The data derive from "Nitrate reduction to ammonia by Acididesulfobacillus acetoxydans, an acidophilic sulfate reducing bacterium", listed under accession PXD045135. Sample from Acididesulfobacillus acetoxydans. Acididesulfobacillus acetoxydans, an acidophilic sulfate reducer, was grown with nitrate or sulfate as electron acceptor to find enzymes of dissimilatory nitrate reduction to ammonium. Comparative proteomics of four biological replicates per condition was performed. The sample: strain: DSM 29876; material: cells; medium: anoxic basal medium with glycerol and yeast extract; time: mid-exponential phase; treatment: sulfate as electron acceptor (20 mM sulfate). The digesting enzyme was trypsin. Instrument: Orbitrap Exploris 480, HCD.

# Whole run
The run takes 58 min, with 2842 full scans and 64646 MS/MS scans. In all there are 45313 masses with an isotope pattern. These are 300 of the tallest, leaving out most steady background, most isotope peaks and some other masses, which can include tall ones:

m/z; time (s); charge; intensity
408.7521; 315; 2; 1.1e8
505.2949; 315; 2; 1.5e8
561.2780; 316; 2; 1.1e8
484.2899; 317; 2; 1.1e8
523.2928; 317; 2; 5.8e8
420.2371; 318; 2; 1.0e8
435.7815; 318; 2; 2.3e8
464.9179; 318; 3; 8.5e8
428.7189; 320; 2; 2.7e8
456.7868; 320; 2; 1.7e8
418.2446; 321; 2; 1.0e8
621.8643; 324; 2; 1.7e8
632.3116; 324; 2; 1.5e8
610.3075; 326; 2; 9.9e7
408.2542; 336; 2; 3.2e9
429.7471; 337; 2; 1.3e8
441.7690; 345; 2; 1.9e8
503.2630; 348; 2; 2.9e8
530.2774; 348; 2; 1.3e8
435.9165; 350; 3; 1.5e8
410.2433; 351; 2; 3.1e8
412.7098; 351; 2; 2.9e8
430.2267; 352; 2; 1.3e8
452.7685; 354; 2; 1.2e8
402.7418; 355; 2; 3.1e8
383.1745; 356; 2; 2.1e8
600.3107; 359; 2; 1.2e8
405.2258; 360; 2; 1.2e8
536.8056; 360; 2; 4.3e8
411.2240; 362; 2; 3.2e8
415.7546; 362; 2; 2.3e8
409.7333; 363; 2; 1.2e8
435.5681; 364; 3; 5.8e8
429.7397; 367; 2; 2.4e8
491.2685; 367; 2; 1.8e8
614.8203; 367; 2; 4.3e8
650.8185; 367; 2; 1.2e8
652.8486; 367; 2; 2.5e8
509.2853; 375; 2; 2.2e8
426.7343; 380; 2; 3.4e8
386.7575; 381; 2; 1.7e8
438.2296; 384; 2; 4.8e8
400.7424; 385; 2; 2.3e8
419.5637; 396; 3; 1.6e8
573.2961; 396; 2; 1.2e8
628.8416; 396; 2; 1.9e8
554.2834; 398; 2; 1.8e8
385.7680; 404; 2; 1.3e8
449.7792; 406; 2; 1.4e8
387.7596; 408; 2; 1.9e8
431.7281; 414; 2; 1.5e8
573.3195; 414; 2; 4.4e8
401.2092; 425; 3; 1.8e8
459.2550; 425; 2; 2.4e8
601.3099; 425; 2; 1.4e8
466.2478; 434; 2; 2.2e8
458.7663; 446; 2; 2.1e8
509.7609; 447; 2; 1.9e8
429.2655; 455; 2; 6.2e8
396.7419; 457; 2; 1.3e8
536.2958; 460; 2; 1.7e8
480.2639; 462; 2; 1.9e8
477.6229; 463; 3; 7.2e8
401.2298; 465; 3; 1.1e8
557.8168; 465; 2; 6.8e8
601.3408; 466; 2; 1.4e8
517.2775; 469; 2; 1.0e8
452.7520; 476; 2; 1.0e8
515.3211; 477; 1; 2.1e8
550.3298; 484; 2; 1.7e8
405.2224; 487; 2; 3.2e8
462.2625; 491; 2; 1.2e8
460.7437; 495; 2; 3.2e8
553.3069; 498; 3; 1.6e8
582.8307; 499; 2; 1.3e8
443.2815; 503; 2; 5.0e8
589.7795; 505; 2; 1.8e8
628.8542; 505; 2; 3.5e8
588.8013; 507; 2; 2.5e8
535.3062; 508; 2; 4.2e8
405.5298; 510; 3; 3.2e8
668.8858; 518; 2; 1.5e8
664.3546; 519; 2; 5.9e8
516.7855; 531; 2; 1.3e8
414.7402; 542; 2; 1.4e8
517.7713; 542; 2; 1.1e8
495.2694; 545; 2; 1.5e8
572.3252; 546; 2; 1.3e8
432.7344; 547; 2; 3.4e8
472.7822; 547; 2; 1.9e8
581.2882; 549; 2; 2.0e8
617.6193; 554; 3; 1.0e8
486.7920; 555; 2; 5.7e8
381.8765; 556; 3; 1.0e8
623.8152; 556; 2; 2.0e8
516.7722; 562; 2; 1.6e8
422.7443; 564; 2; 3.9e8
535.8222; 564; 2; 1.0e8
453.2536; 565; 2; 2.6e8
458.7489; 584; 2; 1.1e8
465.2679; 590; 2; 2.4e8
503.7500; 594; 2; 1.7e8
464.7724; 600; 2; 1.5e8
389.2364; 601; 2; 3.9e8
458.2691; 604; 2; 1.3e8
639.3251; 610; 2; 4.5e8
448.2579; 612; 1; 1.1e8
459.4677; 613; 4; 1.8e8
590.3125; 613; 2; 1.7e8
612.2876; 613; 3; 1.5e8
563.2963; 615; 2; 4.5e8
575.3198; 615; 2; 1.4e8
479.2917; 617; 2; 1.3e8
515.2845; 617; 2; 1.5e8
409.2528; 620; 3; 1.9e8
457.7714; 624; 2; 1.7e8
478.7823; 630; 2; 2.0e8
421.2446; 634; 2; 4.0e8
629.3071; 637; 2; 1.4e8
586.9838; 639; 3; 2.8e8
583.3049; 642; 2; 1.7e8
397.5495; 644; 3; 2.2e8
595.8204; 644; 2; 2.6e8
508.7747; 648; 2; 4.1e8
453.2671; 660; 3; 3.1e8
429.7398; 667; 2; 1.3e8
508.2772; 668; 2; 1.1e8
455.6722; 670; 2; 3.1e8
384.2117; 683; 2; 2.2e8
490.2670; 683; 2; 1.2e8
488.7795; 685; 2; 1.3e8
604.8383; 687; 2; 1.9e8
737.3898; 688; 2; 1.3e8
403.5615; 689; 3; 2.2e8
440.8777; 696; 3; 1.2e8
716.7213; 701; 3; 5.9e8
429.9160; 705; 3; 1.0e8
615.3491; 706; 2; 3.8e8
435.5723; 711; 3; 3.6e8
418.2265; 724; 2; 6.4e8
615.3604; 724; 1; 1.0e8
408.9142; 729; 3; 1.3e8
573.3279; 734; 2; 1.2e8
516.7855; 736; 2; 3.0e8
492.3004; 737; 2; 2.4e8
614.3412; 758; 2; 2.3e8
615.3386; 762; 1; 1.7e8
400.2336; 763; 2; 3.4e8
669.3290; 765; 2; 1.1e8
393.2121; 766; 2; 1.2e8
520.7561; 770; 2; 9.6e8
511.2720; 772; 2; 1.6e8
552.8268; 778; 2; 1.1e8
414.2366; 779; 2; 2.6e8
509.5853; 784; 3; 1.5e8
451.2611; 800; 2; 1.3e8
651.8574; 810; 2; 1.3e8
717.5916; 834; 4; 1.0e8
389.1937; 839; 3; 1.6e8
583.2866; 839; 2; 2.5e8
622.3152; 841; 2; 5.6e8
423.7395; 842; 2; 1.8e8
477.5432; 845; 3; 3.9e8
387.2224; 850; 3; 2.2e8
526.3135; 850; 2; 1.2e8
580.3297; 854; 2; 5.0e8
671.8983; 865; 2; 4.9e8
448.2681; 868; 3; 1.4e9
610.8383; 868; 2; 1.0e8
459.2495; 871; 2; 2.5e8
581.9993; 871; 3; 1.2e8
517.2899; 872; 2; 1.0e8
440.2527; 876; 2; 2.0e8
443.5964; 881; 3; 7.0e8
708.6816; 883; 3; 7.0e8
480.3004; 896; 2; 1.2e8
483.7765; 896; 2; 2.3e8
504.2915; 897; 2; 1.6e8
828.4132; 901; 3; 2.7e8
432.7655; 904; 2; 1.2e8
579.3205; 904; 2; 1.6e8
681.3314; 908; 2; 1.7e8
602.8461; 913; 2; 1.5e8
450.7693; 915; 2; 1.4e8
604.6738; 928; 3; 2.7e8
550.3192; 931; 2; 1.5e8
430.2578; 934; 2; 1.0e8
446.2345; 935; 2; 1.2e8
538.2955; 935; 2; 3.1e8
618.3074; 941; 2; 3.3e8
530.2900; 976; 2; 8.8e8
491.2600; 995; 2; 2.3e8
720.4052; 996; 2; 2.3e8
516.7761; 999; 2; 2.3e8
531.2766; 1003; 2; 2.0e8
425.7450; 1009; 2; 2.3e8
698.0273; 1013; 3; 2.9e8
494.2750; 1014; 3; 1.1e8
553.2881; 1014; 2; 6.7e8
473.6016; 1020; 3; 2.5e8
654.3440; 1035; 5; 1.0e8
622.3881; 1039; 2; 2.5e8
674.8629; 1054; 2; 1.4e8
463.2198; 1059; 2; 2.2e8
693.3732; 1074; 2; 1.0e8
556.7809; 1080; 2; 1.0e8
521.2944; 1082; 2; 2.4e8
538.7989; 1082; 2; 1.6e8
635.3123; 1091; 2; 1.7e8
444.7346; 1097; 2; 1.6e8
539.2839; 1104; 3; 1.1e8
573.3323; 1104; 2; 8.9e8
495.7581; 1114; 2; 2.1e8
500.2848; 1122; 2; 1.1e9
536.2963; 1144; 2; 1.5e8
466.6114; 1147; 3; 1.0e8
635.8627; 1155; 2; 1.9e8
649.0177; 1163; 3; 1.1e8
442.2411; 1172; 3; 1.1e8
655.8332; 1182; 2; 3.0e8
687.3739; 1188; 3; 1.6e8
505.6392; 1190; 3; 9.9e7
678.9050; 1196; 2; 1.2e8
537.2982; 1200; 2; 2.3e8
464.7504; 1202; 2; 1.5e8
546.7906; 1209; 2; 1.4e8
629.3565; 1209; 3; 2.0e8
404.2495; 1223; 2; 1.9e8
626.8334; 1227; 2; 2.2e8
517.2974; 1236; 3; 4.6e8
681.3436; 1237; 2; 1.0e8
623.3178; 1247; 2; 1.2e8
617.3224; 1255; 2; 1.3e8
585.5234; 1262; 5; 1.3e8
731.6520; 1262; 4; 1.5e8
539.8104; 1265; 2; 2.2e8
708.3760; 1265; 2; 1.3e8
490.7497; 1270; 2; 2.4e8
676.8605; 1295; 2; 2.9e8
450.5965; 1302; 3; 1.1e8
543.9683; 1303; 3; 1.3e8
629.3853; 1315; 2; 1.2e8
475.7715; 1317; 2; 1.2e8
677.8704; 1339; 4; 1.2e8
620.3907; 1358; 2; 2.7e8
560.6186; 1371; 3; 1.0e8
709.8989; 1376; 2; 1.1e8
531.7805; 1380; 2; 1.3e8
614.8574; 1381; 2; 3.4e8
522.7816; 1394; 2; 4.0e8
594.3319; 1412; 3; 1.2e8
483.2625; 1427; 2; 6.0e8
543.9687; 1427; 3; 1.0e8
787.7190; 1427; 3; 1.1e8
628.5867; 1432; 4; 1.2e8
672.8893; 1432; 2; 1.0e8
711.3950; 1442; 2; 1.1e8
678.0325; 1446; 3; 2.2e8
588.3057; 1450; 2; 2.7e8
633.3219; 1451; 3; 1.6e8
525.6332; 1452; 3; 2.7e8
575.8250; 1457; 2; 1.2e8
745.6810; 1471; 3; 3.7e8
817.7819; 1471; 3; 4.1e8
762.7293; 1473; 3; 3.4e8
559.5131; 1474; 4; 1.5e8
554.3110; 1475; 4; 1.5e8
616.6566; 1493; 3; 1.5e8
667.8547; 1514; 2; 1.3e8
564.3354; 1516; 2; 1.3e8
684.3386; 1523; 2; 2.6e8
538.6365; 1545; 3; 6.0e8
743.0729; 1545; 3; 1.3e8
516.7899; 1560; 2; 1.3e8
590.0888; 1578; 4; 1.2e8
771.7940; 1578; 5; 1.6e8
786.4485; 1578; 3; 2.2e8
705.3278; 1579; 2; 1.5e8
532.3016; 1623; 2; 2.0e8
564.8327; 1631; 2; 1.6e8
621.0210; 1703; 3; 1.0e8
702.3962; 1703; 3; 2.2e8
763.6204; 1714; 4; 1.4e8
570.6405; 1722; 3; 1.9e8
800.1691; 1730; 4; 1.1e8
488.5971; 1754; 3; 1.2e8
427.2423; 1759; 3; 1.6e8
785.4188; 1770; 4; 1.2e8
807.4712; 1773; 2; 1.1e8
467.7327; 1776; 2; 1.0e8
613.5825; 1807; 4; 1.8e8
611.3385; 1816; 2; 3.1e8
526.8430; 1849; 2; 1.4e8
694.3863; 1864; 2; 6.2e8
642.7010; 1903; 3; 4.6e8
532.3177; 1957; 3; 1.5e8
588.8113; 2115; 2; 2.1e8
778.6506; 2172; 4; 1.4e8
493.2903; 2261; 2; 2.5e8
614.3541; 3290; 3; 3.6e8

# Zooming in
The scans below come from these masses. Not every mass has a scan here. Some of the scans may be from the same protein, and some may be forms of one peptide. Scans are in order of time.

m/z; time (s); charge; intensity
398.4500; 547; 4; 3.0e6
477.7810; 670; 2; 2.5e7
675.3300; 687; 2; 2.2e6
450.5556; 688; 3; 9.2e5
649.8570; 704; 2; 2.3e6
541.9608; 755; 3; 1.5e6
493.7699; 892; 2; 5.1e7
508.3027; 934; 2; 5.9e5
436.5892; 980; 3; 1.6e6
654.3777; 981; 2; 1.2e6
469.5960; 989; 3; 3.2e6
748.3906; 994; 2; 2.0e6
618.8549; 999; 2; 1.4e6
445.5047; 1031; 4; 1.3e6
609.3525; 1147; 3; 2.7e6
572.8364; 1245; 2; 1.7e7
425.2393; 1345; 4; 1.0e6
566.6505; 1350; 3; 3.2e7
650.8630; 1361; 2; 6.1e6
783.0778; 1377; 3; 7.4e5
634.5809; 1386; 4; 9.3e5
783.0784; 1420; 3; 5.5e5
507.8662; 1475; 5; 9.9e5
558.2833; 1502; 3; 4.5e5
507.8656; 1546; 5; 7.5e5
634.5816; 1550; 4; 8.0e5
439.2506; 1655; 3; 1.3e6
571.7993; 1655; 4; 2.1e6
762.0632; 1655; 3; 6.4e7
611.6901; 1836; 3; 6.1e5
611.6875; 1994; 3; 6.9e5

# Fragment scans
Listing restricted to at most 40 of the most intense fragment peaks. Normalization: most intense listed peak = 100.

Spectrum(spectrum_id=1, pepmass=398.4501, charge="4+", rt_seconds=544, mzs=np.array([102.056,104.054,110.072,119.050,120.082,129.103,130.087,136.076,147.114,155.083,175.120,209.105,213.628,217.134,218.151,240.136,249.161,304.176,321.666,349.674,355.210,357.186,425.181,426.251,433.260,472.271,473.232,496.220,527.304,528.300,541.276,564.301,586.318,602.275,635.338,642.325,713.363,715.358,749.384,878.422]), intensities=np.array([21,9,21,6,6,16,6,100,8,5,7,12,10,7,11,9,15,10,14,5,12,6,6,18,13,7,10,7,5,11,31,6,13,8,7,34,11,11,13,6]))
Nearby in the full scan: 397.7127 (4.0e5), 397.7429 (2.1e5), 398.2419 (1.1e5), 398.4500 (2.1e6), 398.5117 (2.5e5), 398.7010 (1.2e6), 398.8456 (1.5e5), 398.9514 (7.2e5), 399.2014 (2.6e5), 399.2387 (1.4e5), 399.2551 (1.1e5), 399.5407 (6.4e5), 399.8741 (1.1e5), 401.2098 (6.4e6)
Possible peptides:
1. YLRMANEATDAHAK, probability 99%
Annotated peaks:
y(1)	147.114
y(2)	218.151
y(3)	355.210
y(4)	426.251
y(4)²⁺	213.628
y(5)	541.276
y(6)	642.325
y(6)²⁺	321.666
y(7)	713.363
y(7)²⁺	357.186
b(3)	433.260
b(3)²⁺	217.134
b(4)	564.301
b(5)	635.338
b(6)	749.384
b(7)	878.422
y(1)-H2O	129.103
y(1)-NH3	130.087
a(2)	249.161
int(AH)	209.105
int(TDAH)	425.181
int(LRMA)	472.271
int(RMAN)	473.232
immonium E	102.056
immonium M	104.054
immonium H	110.072
immonium Y	136.076

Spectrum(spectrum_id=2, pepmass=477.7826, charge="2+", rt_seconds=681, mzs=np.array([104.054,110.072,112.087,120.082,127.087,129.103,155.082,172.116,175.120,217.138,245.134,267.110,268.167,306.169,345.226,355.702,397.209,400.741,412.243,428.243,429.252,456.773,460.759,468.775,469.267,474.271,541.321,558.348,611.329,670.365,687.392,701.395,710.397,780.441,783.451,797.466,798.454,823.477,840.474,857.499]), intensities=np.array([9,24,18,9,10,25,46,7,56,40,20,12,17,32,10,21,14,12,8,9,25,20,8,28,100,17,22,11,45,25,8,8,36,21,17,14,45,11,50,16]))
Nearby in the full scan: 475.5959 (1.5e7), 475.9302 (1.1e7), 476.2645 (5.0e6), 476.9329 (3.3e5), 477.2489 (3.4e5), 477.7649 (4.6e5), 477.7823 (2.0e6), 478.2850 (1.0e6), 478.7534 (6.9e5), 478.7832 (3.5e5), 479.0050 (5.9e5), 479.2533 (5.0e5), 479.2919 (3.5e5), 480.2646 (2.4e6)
Possible peptides:
1. PGLELNRR, probability 99%
Annotated peaks:
y(1)	175.120
y(4)	558.348
y(5)	687.392
y(6)²⁺	400.741
y(7)	857.499
y(7)²⁺	429.252
b(2)	155.082
b(3)	268.167
b(4)	397.209
b(7)	780.441
y(3)-NH3	428.243
y(4)-NH3	541.321
y(5)-NH3	670.365
y(6)-NH3	783.451
y(7)-NH3	840.474
a(2)	127.087
precursor-H2O²⁺	468.775
precursor-NH3²⁺	469.267
immonium R-NH3	112.087

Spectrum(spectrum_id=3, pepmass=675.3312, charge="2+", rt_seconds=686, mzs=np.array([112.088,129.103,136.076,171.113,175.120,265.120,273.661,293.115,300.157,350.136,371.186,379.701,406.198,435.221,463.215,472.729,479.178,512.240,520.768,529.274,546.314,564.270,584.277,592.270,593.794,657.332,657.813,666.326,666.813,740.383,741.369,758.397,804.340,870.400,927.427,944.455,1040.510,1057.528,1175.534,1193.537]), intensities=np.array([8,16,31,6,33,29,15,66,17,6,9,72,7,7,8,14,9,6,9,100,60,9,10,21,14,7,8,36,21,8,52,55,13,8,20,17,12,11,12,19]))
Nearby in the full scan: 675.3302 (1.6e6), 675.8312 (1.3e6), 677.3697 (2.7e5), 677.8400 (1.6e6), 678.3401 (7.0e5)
Possible peptides:
1. YELGEPDASGRR, probability 99%
Annotated peaks:
y(1)	175.120
y(5)	546.314
y(7)	758.397
y(7)²⁺	379.701
y(9)	944.455
y(9)²⁺	472.729
y(10)	1057.528
y(10)²⁺	529.274
y(11)²⁺	593.794
b(2)	293.115
b(3)	406.198
b(4)	463.215
b(5)	592.270
b(7)	804.340
b(11)	1175.534
y(7)-H2O	740.383
y(7)-NH3	741.369
y(7)-NH3²⁺	371.186
y(8)-NH3	870.400
y(8)-H2O²⁺	435.221
y(9)-NH3	927.427
y(10)-NH3	1040.510
y(10)-NH3²⁺	520.768
a(2)	265.120
a(5)	564.270
precursor-H2O²⁺	666.326
precursor-NH3²⁺	666.813
int(LG)	171.113
int(ELG)	300.157
int(PDASGR)	584.277
immonium R-NH3	112.088
immonium Y	136.076

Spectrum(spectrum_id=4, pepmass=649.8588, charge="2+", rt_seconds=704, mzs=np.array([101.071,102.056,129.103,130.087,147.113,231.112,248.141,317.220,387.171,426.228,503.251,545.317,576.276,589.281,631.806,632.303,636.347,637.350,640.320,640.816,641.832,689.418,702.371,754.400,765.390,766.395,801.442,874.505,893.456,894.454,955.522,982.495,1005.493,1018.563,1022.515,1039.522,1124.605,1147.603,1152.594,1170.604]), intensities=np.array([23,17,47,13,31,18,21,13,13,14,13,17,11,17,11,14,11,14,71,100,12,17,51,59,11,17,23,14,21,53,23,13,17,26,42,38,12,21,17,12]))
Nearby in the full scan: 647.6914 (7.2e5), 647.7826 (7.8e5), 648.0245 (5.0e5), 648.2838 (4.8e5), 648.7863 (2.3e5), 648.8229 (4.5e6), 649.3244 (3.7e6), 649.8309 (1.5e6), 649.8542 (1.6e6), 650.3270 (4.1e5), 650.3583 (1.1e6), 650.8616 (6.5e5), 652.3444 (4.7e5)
Possible peptides:
1. KGGTPLVVAEGDR, probability 80%
2. anything else, probability 20%
Annotated peaks:
y(9)	955.522
y(12)	1170.604
b(12)	1124.605
y(10)-NH3	1039.522
y(12)-H2O	1152.594
immonium E	102.056

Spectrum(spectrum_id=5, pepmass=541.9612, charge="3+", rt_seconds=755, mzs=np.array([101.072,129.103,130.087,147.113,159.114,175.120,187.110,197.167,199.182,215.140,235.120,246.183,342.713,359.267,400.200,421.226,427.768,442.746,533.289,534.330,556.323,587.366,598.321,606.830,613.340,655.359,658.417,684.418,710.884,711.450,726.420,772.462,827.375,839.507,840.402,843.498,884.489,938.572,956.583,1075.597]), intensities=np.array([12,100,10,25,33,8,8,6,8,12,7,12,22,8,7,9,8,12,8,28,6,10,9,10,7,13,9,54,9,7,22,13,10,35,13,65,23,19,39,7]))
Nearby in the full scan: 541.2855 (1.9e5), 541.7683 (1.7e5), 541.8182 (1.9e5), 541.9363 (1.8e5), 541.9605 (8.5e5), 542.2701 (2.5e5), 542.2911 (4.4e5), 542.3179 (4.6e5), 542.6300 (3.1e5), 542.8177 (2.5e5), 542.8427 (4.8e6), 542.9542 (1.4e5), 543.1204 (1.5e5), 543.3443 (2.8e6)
Possible peptides:
1. SVQPHDYLPGQVRK, probability 99%
Annotated peaks:
y(1)	147.113
y(5)	587.366
y(6)	684.418
y(6)²⁺	342.713
y(9)	1075.597
y(10)²⁺	606.830
y(11)²⁺	655.359
b(2)	187.110
b(7)	827.375
y(1)-H2O	129.103
y(1)-NH3	130.087
y(10)-NH3²⁺	598.321
a(2)	159.114
immonium Q	101.072
Probable second peptide in the scan: KLANGEILVK/2 at m/z 542.84, with y(2) 246.183, y(3) 359.267, y(6) 658.417, b(7) 726.420, y(7) 772.462, b(8) 839.507, y(8) 843.498, b(9) 938.572, y(9) 956.583

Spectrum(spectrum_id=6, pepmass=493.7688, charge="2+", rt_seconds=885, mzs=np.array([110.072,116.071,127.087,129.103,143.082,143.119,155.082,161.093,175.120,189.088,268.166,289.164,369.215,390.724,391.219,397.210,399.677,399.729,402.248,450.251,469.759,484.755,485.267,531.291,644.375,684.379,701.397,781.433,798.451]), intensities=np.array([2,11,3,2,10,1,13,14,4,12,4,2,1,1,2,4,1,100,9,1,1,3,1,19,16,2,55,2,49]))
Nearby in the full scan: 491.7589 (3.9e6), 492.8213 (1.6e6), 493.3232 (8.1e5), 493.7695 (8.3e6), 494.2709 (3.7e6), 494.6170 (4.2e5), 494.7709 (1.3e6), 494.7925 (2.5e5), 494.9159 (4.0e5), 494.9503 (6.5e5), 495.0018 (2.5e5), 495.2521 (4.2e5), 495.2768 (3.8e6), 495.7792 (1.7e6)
Possible peptides:
1. STPGLELNR, probability 99%
Annotated peaks:
y(1)	175.120
y(2)	289.164
y(3)	402.248
y(4)	531.291
y(5)	644.375
y(6)	701.397
y(7)	798.451
y(7)²⁺	399.729
y(8)²⁺	450.251
b(2)	189.088
y(7)-H2O²⁺	390.724
y(7)-NH3²⁺	391.219
a(2)	161.093
int(PG-CO)	127.087
int(PG)	155.082
int(PGL)	268.166
int(TPGL)	369.215
int(PGLE)	397.210

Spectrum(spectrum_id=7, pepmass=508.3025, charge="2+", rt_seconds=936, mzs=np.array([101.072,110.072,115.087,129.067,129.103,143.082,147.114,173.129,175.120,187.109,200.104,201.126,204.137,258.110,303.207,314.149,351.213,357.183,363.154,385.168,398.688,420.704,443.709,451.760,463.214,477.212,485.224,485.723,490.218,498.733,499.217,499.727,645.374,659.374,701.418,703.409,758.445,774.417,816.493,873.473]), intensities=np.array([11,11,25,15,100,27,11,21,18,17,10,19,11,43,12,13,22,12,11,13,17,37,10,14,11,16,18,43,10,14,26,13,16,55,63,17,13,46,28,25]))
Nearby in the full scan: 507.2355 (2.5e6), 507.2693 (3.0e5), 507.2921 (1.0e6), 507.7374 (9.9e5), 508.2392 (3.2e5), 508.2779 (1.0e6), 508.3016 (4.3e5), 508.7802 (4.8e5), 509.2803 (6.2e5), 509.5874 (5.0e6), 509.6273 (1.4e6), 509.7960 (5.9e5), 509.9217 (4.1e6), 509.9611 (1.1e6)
Possible peptides:
1. LKEWGLAAK, probability 90%
Annotated peaks:
y(1)	147.114
y(6)	645.374
y(7)	774.417
y(8)²⁺	451.760
y(1)-H2O	129.103
y(2)-NH3	201.126
Probable second peptide in the scan: AADVGADLVGK/2 at m/z 508.28, with b(2) 143.082, b(3) 258.110, y(7) 659.374, y(8) 758.445, y(9) 873.473

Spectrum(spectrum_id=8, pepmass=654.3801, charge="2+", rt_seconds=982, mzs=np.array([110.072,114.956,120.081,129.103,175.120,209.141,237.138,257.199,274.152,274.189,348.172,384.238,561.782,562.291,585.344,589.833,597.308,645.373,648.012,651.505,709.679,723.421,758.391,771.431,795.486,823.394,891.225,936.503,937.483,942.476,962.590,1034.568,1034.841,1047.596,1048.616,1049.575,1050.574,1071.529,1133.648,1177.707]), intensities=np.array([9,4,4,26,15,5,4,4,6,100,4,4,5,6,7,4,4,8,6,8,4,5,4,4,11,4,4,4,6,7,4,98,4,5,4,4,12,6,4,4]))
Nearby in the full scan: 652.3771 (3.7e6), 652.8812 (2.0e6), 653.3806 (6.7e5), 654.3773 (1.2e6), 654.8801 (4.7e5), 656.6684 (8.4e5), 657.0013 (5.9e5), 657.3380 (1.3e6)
Possible peptides:
1. IGGREPIPVDVR, probability 90%
Annotated peaks:
y(1)	175.120
y(2)	274.189
y(5)	585.344
y(7)	795.486
b(4)	384.238
b(7)	723.421
b(10)	1034.568
b(11)	1133.648
precursor-H2O²⁺	645.373

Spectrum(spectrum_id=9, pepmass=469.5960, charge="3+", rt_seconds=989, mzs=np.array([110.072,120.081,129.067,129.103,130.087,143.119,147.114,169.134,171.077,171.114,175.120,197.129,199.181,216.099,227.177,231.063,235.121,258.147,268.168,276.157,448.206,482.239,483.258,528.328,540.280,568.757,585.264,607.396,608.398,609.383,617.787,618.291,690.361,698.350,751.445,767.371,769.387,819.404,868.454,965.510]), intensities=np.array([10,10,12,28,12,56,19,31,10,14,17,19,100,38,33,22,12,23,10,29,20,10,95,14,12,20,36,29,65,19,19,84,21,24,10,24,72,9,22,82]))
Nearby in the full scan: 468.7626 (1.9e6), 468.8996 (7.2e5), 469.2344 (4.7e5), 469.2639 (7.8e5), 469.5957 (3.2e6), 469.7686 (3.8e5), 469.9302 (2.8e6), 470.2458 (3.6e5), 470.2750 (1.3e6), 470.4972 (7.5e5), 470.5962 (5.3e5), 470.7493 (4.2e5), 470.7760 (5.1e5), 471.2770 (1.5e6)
Possible peptides:
1. LLTNPVALHGDEK, probability 99%
Annotated peaks:
y(1)	147.114
y(2)	276.157
y(4)	448.206
y(5)	585.264
y(6)	698.350
y(7)	769.387
y(8)	868.454
y(9)	965.510
y(9)²⁺	483.258
y(10)²⁺	540.280
b(2)	227.177
y(1)-H2O	129.103
y(1)-NH3	130.087
y(2)-H2O	258.147
a(2)	199.181
int(VA-CO)	143.119
int(PV-CO)	169.134
int(VA)	171.114
int(PV)	197.129
int(TN)	216.099
int(PVA)	268.168
immonium H	110.072

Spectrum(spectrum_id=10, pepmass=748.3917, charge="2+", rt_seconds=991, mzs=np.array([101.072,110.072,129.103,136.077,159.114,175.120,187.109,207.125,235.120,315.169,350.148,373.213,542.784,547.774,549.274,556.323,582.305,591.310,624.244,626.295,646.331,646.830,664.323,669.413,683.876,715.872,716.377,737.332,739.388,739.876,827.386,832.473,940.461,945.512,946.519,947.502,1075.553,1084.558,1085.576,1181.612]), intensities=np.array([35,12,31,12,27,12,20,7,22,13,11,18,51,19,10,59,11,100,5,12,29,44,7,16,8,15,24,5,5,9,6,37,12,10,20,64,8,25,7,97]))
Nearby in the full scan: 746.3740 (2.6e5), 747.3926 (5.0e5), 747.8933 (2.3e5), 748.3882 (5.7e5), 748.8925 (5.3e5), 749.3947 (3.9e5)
Relative to scan 5, the neutral mass is about 128.09 Da lighter. Recurring here: scan 5's b(2). Moved by the same mass, divided by the ion's charge: scan 5's y(6) to 556.323 (y(5) here), y(9) to 947.502 (y(8) here), y(10)²⁺ to 542.784 (y(9)²⁺ here), y(11)²⁺ to 591.310 (y(10)²⁺ here).
Possible peptides:
1. SVQPHDYLPGQVR, probability 99%
Annotated peaks:
y(1)	175.120
y(5)	556.323
y(6)	669.413
y(7)	832.473
y(8)	947.502
y(9)	1084.558
y(9)²⁺	542.784
y(10)	1181.612
y(10)²⁺	591.310
b(2)	187.109
b(3)	315.169
b(5)	549.274
b(8)	940.461
b(10)²⁺	547.774
y(10)-H2O²⁺	582.305
y(11)-H2O²⁺	646.331
y(11)-NH3²⁺	646.830
a(2)	159.114
precursor-H2O²⁺	739.388
precursor-NH3²⁺	739.876
int(PH-CO)	207.125
int(PH)	235.120
int(PHD)	350.148
int(PHDYL)	626.295
immonium Q	101.072
immonium H	110.072
immonium Y	136.077

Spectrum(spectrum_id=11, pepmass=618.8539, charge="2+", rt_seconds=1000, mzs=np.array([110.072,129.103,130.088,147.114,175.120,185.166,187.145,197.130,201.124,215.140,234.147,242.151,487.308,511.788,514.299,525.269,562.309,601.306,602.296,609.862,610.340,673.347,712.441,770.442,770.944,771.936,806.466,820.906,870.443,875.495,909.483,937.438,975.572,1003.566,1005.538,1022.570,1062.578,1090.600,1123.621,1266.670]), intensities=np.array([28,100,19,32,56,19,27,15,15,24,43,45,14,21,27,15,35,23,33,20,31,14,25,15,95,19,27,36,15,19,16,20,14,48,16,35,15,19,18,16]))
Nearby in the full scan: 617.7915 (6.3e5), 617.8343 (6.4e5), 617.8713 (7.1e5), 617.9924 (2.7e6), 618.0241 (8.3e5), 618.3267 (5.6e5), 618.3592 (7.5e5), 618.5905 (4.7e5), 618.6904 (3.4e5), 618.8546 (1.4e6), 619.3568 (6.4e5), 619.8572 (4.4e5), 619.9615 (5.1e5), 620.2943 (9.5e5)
Possible peptides:
1. LTLIRDYQSK, probability 99%
Annotated peaks:
y(1)	147.114
y(2)	234.147
y(4)	525.269
y(7)	909.483
y(8)	1022.570
y(8)²⁺	511.788
y(9)	1123.621
y(9)²⁺	562.309
b(2)	215.140
b(6)	712.441
b(7)	875.495
b(8)	1003.566
b(9)	1090.600
y(1)-H2O	129.103
y(1)-NH3	130.088
y(8)-NH3	1005.538
b(2)-H2O	197.130
a(2)	187.145
a(8)	975.572
precursor-NH3²⁺	610.340

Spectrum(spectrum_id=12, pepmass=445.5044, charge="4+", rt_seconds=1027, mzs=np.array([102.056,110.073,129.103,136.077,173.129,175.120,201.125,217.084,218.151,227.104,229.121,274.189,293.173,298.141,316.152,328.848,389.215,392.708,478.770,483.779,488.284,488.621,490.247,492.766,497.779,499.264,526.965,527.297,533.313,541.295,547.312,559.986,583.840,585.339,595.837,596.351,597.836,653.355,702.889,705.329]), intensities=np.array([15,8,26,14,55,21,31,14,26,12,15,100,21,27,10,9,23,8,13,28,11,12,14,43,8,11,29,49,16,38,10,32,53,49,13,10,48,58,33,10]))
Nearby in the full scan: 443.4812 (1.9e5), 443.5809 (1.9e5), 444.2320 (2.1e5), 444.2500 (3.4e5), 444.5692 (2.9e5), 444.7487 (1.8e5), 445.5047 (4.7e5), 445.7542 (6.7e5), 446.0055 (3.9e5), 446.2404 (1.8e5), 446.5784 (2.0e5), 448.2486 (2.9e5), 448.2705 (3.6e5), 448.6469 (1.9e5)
Possible peptides:
1. TVDRIGGREPIPVDVR, probability 99%
Annotated peaks:
y(1)	175.120
y(2)	274.189
y(3)	389.215
y(4)	488.284
y(13)³⁺	488.621
y(14)³⁺	526.965
y(15)³⁺	559.986
b(2)	201.125
b(3)	316.152
b(5)	585.339
b(5)²⁺	293.173
b(9)²⁺	492.766
b(9)³⁺	328.848
b(10)²⁺	541.295
b(11)²⁺	597.836
b(3)-H2O	298.141
a(2)	173.129
int(EP)	227.104
immonium E	102.056
y(14)³⁺+i	527.297

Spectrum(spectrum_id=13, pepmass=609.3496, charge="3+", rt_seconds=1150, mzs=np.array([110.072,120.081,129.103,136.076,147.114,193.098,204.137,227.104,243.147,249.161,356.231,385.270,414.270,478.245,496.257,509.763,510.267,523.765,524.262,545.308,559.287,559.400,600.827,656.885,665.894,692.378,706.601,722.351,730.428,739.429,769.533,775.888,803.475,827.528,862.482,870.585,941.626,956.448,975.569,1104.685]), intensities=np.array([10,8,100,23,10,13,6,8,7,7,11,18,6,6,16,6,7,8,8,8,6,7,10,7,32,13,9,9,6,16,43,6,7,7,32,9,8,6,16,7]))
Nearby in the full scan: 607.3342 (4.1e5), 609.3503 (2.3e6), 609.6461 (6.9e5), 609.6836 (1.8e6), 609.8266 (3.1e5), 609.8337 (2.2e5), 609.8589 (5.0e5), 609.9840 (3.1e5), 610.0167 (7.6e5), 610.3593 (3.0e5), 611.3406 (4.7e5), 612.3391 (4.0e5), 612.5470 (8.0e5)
Possible peptides:
1. GYKFPEYATPIKVGKK, probability 99%
Annotated peaks:
y(1)	147.114
y(5)	559.400
y(7)	769.533
y(7)²⁺	385.270
y(8)	870.585
y(9)	941.626
y(10)	1104.685
y(12)²⁺	665.894
y(13)²⁺	739.429
y(14)²⁺	803.475
b(4)	496.257
b(6)	722.351
b(8)	956.448
y(1)-H2O	129.103
y(4)-NH3	414.270
y(12)-H2O²⁺	656.885
y(13)-H2O²⁺	730.428
b(4)-H2O	478.245
a(2)	193.098
int(PE)	227.104
immonium F	120.081
immonium Y	136.076
Probable second peptide in the scan: GGKIGLFGGAGVGK/2 at m/z 609.36, with y(2) 204.137, b(3) 243.147, b(4) 356.231, y(7) 545.308, y(8) 692.378, y(10) 862.482, y(11) 975.569

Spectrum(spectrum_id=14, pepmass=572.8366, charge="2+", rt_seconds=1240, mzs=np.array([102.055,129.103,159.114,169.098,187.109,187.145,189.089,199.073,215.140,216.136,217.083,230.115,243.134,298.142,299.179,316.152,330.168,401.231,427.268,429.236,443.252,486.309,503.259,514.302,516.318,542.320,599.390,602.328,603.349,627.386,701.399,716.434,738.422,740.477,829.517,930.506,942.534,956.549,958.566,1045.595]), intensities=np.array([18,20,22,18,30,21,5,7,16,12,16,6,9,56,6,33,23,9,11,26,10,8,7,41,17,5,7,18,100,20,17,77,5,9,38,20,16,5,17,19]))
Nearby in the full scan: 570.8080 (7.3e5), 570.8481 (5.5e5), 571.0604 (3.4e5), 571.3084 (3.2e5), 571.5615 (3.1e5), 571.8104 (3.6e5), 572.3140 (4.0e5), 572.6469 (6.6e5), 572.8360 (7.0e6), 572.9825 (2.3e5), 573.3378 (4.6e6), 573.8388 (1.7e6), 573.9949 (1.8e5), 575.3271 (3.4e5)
Possible peptides:
1. VSELISKAGGIA, probability 99%
Annotated peaks:
y(6)	516.318
y(7)	603.349
y(8)	716.434
y(9)	829.517
y(10)	958.566
y(11)	1045.595
b(2)	187.109
b(3)	316.152
b(4)	429.236
b(5)	542.320
b(10)	942.534
b(2)-H2O	169.098
b(3)-H2O	298.142
a(2)	159.114
int(SE-CO)	189.089
int(SE-H2O)	199.073
int(SK)	216.136
int(SE)	217.083
int(EL)	243.134
int(SEL)	330.168
int(SELI)	443.252
immonium E	102.055
Probable second peptide in the scan: TITQVVEAAGR/2 at m/z 572.82, with b(2) 215.140, y(5) 503.259, y(6) 602.328, y(7) 701.399, y(9) 930.506

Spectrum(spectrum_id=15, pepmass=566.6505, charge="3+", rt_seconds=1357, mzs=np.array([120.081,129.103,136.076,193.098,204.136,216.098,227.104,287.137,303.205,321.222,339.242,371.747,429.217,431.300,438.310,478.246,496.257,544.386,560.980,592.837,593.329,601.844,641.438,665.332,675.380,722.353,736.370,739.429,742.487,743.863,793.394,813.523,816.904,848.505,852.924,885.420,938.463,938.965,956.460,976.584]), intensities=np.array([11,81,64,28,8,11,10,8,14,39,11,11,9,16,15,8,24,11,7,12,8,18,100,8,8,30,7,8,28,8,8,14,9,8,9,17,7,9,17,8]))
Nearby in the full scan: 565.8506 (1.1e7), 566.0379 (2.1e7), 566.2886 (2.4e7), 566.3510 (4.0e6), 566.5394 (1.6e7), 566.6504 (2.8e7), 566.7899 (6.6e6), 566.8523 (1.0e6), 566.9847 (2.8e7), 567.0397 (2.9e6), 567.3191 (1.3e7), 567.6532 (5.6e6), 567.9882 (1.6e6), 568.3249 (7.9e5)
Compared with scan 13, the neutral mass is about 128.10 Da lighter. The peaks in common include that scan's b(4), b(6) and b(8). Shifted by that mass, divided by the ion's charge: scan 13's y(5) to 431.300 (y(4) here), y(7) to 641.438 (y(6) here), y(7)²⁺ to 321.222 (y(6)²⁺ here), y(8) to 742.487 (y(7) here), y(9) to 813.523 (y(8) here).
Possible peptides:
1. GYKFPEYATPIKVGK, probability 99%
Annotated peaks:
y(2)	204.136
y(3)	303.205
y(4)	431.300
y(5)	544.386
y(6)	641.438
y(6)²⁺	321.222
y(7)	742.487
y(7)²⁺	371.747
y(8)	813.523
y(9)	976.584
y(11)²⁺	601.844
y(12)²⁺	675.380
y(13)²⁺	739.429
b(4)	496.257
b(6)	722.353
b(7)	885.420
b(8)	956.460
y(1)-H2O	129.103
y(11)-H2O²⁺	592.837
y(11)-NH3²⁺	593.329
b(4)-H2O	478.246
a(2)	193.098
precursor-NH3³⁺	560.980
int(PE)	227.104
int(PIK)	339.242
int(PIKV)	438.310
immonium F	120.081
immonium Y	136.076

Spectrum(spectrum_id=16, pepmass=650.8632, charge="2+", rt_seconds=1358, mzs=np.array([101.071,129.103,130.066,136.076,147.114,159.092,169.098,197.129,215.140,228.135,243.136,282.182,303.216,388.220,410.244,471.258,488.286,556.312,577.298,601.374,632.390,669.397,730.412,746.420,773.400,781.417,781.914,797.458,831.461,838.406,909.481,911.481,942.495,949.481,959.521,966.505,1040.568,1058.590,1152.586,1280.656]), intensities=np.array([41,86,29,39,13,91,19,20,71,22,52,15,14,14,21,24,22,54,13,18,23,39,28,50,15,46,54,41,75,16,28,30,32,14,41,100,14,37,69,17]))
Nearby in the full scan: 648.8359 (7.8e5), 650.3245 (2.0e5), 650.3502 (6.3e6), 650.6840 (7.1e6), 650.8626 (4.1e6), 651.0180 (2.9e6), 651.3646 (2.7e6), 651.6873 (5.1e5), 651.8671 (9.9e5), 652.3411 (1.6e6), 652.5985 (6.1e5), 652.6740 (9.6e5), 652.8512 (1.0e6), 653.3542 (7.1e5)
Possible peptides:
1. EIVQTEINNLK, probability 99%
Annotated peaks:
y(1)	147.114
y(4)	488.286
y(5)	601.374
y(6)	730.412
y(7)	831.461
y(8)	959.521
y(9)	1058.590
b(2)	243.136
y(1)-H2O	129.103
y(4)-NH3	471.258
y(8)-NH3	942.495
b(8)-H2O	909.481
a(2)	215.140
immonium Q	101.071
Probable second peptide in the scan: KSTAPALQWGYNSLERK/3 at m/z 650.35, with y(2) 303.216, b(4) 388.220, b(6) 556.312, b(7) 669.397, y(6) 746.420, b(8) 797.458, y(8) 966.505, y(9) 1152.586

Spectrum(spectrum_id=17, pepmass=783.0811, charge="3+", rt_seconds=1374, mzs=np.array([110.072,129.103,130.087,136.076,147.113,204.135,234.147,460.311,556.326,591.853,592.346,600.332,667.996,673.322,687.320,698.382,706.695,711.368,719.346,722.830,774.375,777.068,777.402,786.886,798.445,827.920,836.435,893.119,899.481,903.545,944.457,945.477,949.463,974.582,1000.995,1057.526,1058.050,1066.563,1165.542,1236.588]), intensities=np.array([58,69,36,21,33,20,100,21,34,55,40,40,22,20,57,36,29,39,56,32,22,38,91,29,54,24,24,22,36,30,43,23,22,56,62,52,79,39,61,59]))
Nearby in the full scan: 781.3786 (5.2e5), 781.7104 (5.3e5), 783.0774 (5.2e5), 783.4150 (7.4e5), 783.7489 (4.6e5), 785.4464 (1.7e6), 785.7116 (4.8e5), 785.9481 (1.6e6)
Compared with scan 1, this peptide measures about 756.45 Da heavier. The peaks in common include that scan's y(1). Shifted by that mass, divided by the ion's charge: scan 1's y(2) to 974.582 (y(9) here), y(4)²⁺ to 591.853 (y(11)²⁺ here).
Possible peptides:
1. YLRMANEATDAHAKVSELISK, probability 99%
Annotated peaks:
y(1)	147.113
y(2)	234.147
y(4)	460.311
y(8)	903.545
y(9)	974.582
y(10)²⁺	556.326
y(11)²⁺	591.853
b(8)	949.463
b(10)	1165.542
b(11)	1236.588
b(12)²⁺	687.320
b(13)²⁺	722.830
b(14)²⁺	786.886
b(17)²⁺	944.457
b(18)²⁺	1000.995
b(19)²⁺	1057.526
y(1)-H2O	129.103
y(1)-NH3	130.087
b(15)-NH3²⁺	827.920
precursor-H2O³⁺	777.068
precursor-NH3³⁺	777.402
immonium H	110.072
immonium Y	136.076

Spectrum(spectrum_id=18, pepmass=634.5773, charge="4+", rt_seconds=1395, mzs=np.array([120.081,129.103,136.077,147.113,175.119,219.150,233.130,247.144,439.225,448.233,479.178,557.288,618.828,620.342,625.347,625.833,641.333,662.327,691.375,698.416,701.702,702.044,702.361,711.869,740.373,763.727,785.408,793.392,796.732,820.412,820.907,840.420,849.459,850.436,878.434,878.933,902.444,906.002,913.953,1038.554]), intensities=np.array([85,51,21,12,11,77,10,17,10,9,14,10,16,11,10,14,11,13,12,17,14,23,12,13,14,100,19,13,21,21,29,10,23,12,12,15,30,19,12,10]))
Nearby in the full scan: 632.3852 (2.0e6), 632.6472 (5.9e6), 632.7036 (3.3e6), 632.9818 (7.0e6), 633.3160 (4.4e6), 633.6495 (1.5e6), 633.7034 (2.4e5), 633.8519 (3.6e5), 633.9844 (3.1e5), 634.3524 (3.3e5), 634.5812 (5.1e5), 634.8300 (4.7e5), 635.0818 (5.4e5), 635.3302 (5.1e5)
Possible peptides:
1. FVADYEIKFGESHGEKPAPTGKK, probability 90%
Annotated peaks:
y(1)	147.113
y(7)	698.416
y(12)²⁺	618.828
y(14)²⁺	711.869
y(15)²⁺	785.408
y(16)²⁺	849.459
y(17)²⁺	906.002
y(19)³⁺	701.702
y(21)³⁺	763.727
y(22)³⁺	796.732
b(2)	247.144
b(9)²⁺	557.288
y(1)-H2O	129.103
a(2)	219.150
int(ADYE)	479.178
immonium F	120.081
immonium Y	136.077

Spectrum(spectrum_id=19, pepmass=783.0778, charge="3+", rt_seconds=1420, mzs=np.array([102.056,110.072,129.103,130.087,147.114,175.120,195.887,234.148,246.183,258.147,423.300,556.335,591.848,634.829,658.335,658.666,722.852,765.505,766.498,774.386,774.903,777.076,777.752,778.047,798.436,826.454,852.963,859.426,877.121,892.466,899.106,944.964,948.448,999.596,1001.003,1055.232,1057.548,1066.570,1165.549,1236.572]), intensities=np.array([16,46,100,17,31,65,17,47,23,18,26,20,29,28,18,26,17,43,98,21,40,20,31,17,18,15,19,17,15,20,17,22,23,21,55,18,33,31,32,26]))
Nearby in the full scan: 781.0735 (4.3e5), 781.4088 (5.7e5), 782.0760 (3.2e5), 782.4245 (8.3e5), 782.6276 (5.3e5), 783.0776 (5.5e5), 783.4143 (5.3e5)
Same precursor as scan 17. Shared peaks include scan 17's b(10), b(11), b(18)²⁺, b(19)²⁺, y(1), y(2), y(10)²⁺ and y(11)²⁺.
Possible peptides:
1. YLRMANEATDAHAKVSELISK, probability 90%
Annotated peaks:
y(1)	147.114
y(2)	234.148
y(10)²⁺	556.335
y(11)²⁺	591.848
y(17)²⁺	892.466
b(10)	1165.549
b(11)	1236.572
b(13)²⁺	722.852
b(18)²⁺	1001.003
b(19)²⁺	1057.548
y(1)-H2O	129.103
y(1)-NH3	130.087
precursor-H2O³⁺	777.076
immonium E	102.056
immonium H	110.072

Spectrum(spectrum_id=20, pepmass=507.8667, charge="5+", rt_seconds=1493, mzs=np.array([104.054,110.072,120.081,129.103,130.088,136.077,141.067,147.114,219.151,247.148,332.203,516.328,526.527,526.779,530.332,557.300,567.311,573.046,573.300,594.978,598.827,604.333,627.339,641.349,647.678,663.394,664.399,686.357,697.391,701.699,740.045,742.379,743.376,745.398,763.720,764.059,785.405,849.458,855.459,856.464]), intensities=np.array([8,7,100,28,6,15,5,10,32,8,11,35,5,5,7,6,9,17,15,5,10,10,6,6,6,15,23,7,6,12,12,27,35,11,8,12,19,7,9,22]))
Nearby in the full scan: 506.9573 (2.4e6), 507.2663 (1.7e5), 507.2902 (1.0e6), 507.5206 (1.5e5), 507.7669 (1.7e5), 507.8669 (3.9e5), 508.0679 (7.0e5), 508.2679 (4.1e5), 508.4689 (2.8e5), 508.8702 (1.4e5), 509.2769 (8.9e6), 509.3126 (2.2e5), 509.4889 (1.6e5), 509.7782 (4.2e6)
Same neutral mass as scan 18, in a different charge state, but 2 min later. Shared peaks include scan 18's b(2), y(1), y(15)²⁺, y(16)²⁺, y(19)³⁺ and y(21)³⁺.
Possible peptides:
1. FVADYEIKFGESHGEKPAPTGKK, probability 90%
Annotated peaks:
y(1)	147.114
y(5)	530.332
y(15)²⁺	785.405
y(16)²⁺	849.458
y(17)³⁺	604.333
y(19)³⁺	701.699
y(20)³⁺	740.045
y(21)³⁺	763.720
b(2)	247.148
y(1)-H2O	129.103
y(1)-NH3	130.088
a(2)	219.151
immonium H	110.072
immonium F	120.081
immonium Y	136.077
y(21)³⁺+i	764.059
Probable second peptide in the scan: LREIDDLFGGRVK/3 at m/z 506.62, with y(5) 516.328, y(6) 663.394, b(6) 742.379, b(7) 855.459

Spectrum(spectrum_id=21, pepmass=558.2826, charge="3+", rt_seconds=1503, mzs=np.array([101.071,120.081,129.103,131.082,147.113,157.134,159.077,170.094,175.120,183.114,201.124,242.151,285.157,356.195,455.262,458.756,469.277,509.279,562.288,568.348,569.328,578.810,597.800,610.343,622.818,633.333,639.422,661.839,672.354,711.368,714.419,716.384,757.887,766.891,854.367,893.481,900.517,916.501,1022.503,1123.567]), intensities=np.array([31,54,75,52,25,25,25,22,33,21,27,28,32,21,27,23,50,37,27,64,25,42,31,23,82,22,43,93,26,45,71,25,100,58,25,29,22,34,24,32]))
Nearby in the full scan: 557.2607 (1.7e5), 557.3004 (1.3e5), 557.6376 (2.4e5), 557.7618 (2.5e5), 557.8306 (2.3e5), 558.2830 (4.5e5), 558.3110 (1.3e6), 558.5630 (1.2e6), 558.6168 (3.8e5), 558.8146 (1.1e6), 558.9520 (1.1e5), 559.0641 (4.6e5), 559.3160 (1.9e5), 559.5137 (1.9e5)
Possible peptides:
1. SAGNVADEIEDLQRR, probability 90%
Annotated peaks:
y(1)	175.120
y(10)²⁺	622.818
y(11)²⁺	672.354
y(13)²⁺	757.887
b(2)	159.077
a(2)	131.082
int(NVA)	285.157
immonium Q	101.071
Probable second peptide in the scan: LAGGVAVIQVGAATETEMKEKK/4 at m/z 558.31, with y(1) 147.113, b(3) 242.151, b(6) 469.277, b(7) 568.348, y(7) 893.481, y(9) 1123.567

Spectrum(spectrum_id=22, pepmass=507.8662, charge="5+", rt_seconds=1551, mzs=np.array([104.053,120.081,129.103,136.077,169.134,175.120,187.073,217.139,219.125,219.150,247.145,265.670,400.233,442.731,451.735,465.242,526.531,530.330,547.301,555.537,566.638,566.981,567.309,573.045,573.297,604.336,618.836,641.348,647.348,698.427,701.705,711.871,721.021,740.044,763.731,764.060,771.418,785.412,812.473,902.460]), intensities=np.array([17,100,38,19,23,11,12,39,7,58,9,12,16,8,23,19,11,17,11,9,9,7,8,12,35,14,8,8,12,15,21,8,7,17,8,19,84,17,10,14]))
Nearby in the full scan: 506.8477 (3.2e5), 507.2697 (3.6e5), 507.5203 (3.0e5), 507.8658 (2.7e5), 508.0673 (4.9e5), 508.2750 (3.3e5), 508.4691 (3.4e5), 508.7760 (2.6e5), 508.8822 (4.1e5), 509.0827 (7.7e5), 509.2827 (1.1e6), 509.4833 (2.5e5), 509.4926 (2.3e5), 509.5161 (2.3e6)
Same precursor as scan 20. Shared peaks include scan 20's b(2), y(5), y(15)²⁺, y(17)³⁺, y(19)³⁺, y(20)³⁺ and y(21)³⁺.
Possible peptides:
1. FVADYEIKFGESHGEKPAPTGKK, probability 99%
Annotated peaks:
y(4)²⁺	217.139
y(5)	530.330
y(5)²⁺	265.670
y(7)	698.427
y(12)²⁺	618.836
y(14)²⁺	711.871
y(15)²⁺	785.412
y(16)³⁺	566.638
y(17)³⁺	604.336
y(18)³⁺	647.348
y(19)³⁺	701.705
y(20)³⁺	740.044
y(21)³⁺	763.731
b(2)	247.145
y(1)-H2O	129.103
a(2)	219.150
int(AD)	187.073
immonium F	120.081
immonium Y	136.077
y(21)³⁺+i	764.060

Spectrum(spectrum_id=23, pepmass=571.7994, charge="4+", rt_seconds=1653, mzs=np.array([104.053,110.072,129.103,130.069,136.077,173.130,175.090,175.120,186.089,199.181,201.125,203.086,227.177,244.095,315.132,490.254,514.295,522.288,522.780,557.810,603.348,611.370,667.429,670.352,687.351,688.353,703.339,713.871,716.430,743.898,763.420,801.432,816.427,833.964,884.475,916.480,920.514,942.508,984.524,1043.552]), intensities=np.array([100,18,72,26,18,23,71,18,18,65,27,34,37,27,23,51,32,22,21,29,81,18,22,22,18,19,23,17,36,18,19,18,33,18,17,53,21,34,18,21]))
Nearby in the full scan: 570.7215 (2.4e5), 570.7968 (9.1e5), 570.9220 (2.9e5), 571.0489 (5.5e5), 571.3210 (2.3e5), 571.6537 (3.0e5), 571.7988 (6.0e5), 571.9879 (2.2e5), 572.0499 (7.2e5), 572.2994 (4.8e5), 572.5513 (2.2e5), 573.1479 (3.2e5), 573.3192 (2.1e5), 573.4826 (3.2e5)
Possible peptides:
1. MANEATDAHAKVSELISKAGGIA, probability 90%
Annotated peaks:
y(7)	603.348
y(8)	716.430
y(17)²⁺	833.964
y(18)²⁺	884.475
y(20)²⁺	984.524
b(2)	203.086
y(11)-H2O²⁺	514.295
a(2)	175.090
int(AGG)	186.089
int(ANE)	315.132
immonium M	104.053
immonium H	110.072

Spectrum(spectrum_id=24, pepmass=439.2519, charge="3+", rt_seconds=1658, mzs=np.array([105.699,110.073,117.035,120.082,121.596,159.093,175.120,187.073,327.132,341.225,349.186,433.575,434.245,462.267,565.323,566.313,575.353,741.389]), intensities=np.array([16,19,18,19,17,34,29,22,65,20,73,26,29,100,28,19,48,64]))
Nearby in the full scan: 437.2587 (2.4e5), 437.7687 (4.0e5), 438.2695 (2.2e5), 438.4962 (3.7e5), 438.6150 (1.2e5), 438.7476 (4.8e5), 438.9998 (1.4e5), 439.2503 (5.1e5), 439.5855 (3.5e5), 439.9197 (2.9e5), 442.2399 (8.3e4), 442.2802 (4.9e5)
Possible peptides:
1. WGRLPMIISSR, probability 99%
Annotated peaks:
y(1)	175.120
y(3)	349.186
y(4)	462.267
y(5)	575.353
y(10)²⁺	565.323
b(6)	741.389
precursor-NH3³⁺	433.575
immonium W	159.093

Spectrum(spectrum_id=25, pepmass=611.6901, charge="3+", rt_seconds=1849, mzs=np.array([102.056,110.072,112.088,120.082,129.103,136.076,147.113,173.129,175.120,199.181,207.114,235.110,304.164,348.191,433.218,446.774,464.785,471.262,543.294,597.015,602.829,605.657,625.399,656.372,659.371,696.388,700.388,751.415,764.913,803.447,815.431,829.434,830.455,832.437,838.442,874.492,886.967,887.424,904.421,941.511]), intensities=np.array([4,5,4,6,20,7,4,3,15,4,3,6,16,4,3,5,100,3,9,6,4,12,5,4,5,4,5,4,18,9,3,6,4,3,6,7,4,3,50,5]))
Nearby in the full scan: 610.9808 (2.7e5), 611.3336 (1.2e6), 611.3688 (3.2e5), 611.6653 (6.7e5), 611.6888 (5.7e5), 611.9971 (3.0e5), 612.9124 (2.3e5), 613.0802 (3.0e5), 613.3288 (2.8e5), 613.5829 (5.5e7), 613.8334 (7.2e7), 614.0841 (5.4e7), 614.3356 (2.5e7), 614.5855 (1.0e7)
Possible peptides:
1. TALRLGAEEVSIVYRR, probability 60%
2. anything else, probability 40%
Annotated peaks:
y(1)	175.120
y(7)²⁺	446.774
y(12)²⁺	696.388
b(9)	941.511
b(9)²⁺	471.262
y(10)-NH3²⁺	602.829
immonium E	102.056
immonium R-NH3	112.088
immonium Y	136.076

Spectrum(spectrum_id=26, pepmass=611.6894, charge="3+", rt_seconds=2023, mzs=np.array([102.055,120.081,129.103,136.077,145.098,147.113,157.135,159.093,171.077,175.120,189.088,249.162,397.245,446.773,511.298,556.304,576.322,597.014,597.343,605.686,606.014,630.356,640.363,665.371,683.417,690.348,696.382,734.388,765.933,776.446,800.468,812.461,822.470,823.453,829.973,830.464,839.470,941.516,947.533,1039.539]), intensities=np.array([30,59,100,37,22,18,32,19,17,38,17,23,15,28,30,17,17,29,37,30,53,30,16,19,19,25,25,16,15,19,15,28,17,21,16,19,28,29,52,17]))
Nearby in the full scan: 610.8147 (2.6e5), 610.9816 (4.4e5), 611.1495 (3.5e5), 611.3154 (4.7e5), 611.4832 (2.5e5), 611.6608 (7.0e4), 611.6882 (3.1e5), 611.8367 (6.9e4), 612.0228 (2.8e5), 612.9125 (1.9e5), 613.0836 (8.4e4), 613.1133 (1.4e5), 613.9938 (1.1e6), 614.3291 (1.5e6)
Possible peptides:
1. TALRLGAEEVSIVYRR, probability 90%
Annotated peaks:
y(1)	175.120
y(6)²⁺	397.245
y(7)²⁺	446.773
y(8)²⁺	511.298
y(12)²⁺	696.382
b(7)	683.417
b(8)	812.461
b(9)	941.516
b(15)²⁺	829.973
y(4)-NH3	576.322
y(6)-NH3	776.446
y(13)-NH3²⁺	765.933
y(14)-NH3²⁺	822.470
a(2)	145.098
precursor-H2O³⁺	605.686
precursor-NH3³⁺	606.014
immonium E	102.055
immonium Y	136.077

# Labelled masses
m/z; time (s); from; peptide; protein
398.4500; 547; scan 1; YLRMANEATDAHAK; Spore coat protein CotF-like (A0A8S0W3M0)
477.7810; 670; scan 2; PGLELNRR; Ferredoxin-NADP+ reductase (A0A8S0VXP4)
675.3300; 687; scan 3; YELGEPDASGRR; Ferredoxin-NADP+ reductase (A0A8S0VXP4)
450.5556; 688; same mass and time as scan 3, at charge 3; YELGEPDASGRR; Ferredoxin-NADP+ reductase (A0A8S0VXP4)
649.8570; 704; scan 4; KGGTPLVVAEGDR (uncertain); kdpB, if the peptide is right
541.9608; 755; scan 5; SVQPHDYLPGQVRK; NAD dependent epimerase/dehydratase family (A0A8S0W423)
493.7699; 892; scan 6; STPGLELNR; Ferredoxin-NADP+ reductase (A0A8S0VXP4)
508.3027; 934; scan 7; LKEWGLAAK; B12-binding domain protein (A0A8S0XAT8)
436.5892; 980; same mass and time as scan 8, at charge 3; IGGREPIPVDVR; RNA polymerase sigma factor 54 interaction domain protein (A0A8S0Y1P5)
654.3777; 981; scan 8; IGGREPIPVDVR; RNA polymerase sigma factor 54 interaction domain protein (A0A8S0Y1P5)
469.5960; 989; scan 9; LLTNPVALHGDEK; Ferredoxin-NADP+ reductase (A0A8S0VXP4)
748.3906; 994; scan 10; SVQPHDYLPGQVR; NAD dependent epimerase/dehydratase family (A0A8S0W423)
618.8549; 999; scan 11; LTLIRDYQSK; kdpB
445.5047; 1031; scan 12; TVDRIGGREPIPVDVR; RNA polymerase sigma factor 54 interaction domain protein (A0A8S0Y1P5)
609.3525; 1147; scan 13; GYKFPEYATPIKVGKK; Ferredoxin-NADP+ reductase (A0A8S0VXP4)
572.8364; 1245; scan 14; VSELISKAGGIA; Spore coat protein CotF-like (A0A8S0W3M0)
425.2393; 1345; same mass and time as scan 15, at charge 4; GYKFPEYATPIKVGK; Ferredoxin-NADP+ reductase (A0A8S0VXP4)
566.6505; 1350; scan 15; GYKFPEYATPIKVGK; Ferredoxin-NADP+ reductase (A0A8S0VXP4)
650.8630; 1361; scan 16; EIVQTEINNLK; Ferredoxin-NADP+ reductase (A0A8S0VXP4)
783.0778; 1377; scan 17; YLRMANEATDAHAKVSELISK; Spore coat protein CotF-like (A0A8S0W3M0)
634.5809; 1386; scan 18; FVADYEIKFGESHGEKPAPTGKK; Ferredoxin-NADP+ reductase (A0A8S0VXP4)
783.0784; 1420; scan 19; YLRMANEATDAHAKVSELISK; Spore coat protein CotF-like (A0A8S0W3M0)
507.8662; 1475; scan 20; FVADYEIKFGESHGEKPAPTGKK; Ferredoxin-NADP+ reductase (A0A8S0VXP4)
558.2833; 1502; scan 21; SAGNVADEIEDLQRR; B12-binding domain protein (A0A8S0XAT8)
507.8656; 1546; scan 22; FVADYEIKFGESHGEKPAPTGKK; Ferredoxin-NADP+ reductase (A0A8S0VXP4)
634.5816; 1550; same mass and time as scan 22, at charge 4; FVADYEIKFGESHGEKPAPTGKK; Ferredoxin-NADP+ reductase (A0A8S0VXP4)
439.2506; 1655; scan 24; WGRLPMIISSR; B12-binding domain protein (A0A8S0XAT8)
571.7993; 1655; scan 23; MANEATDAHAKVSELISKAGGIA; Spore coat protein CotF-like (A0A8S0W3M0)
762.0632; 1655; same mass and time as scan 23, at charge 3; MANEATDAHAKVSELISKAGGIA; Spore coat protein CotF-like (A0A8S0W3M0)
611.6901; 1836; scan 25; TALRLGAEEVSIVYRR (uncertain); Ferredoxin-NADP+ reductase (A0A8S0VXP4), if the peptide is right
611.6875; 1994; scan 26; TALRLGAEEVSIVYRR; Ferredoxin-NADP+ reductase (A0A8S0VXP4)

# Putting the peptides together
- Scans 1, 14, 17, 19 and 23: 4 peptides of Spore coat protein CotF-like (DEACI_2497, A0A8S0W3M0). These scans cover residues 40-65 of its 65 residues.
- Scans 2, 3, 6, 9, 13, 15, 16, 18, 20, 22 and 26: 9 peptides of Ferredoxin-NADP+ reductase (DEACI_2509, A0A8S0VXP4). These scans cover residues 119-141, 190-200, 267-282, 298-313, 337-349, 360-371 and 403-412 of its 467 residues. Scan 25 may belong here too.
- Scans 5 and 10: 2 peptides of NAD dependent epimerase/dehydratase family (DEACI_2861, A0A8S0W423). These scans cover residues 304-317 of its 320 residues.
- Scans 7, 21 and 24: 3 peptides of B12-binding domain protein (DEACI_1029, A0A8S0XAT8). These scans cover residues 194-204, 231-245 and 341-349 of its 461 residues.
- Scans 8 and 12: 2 peptides of RNA polymerase sigma factor 54 interaction domain protein (DEACI_0392, A0A8S0Y1P5). These scans cover residues 297-312 of its 490 residues.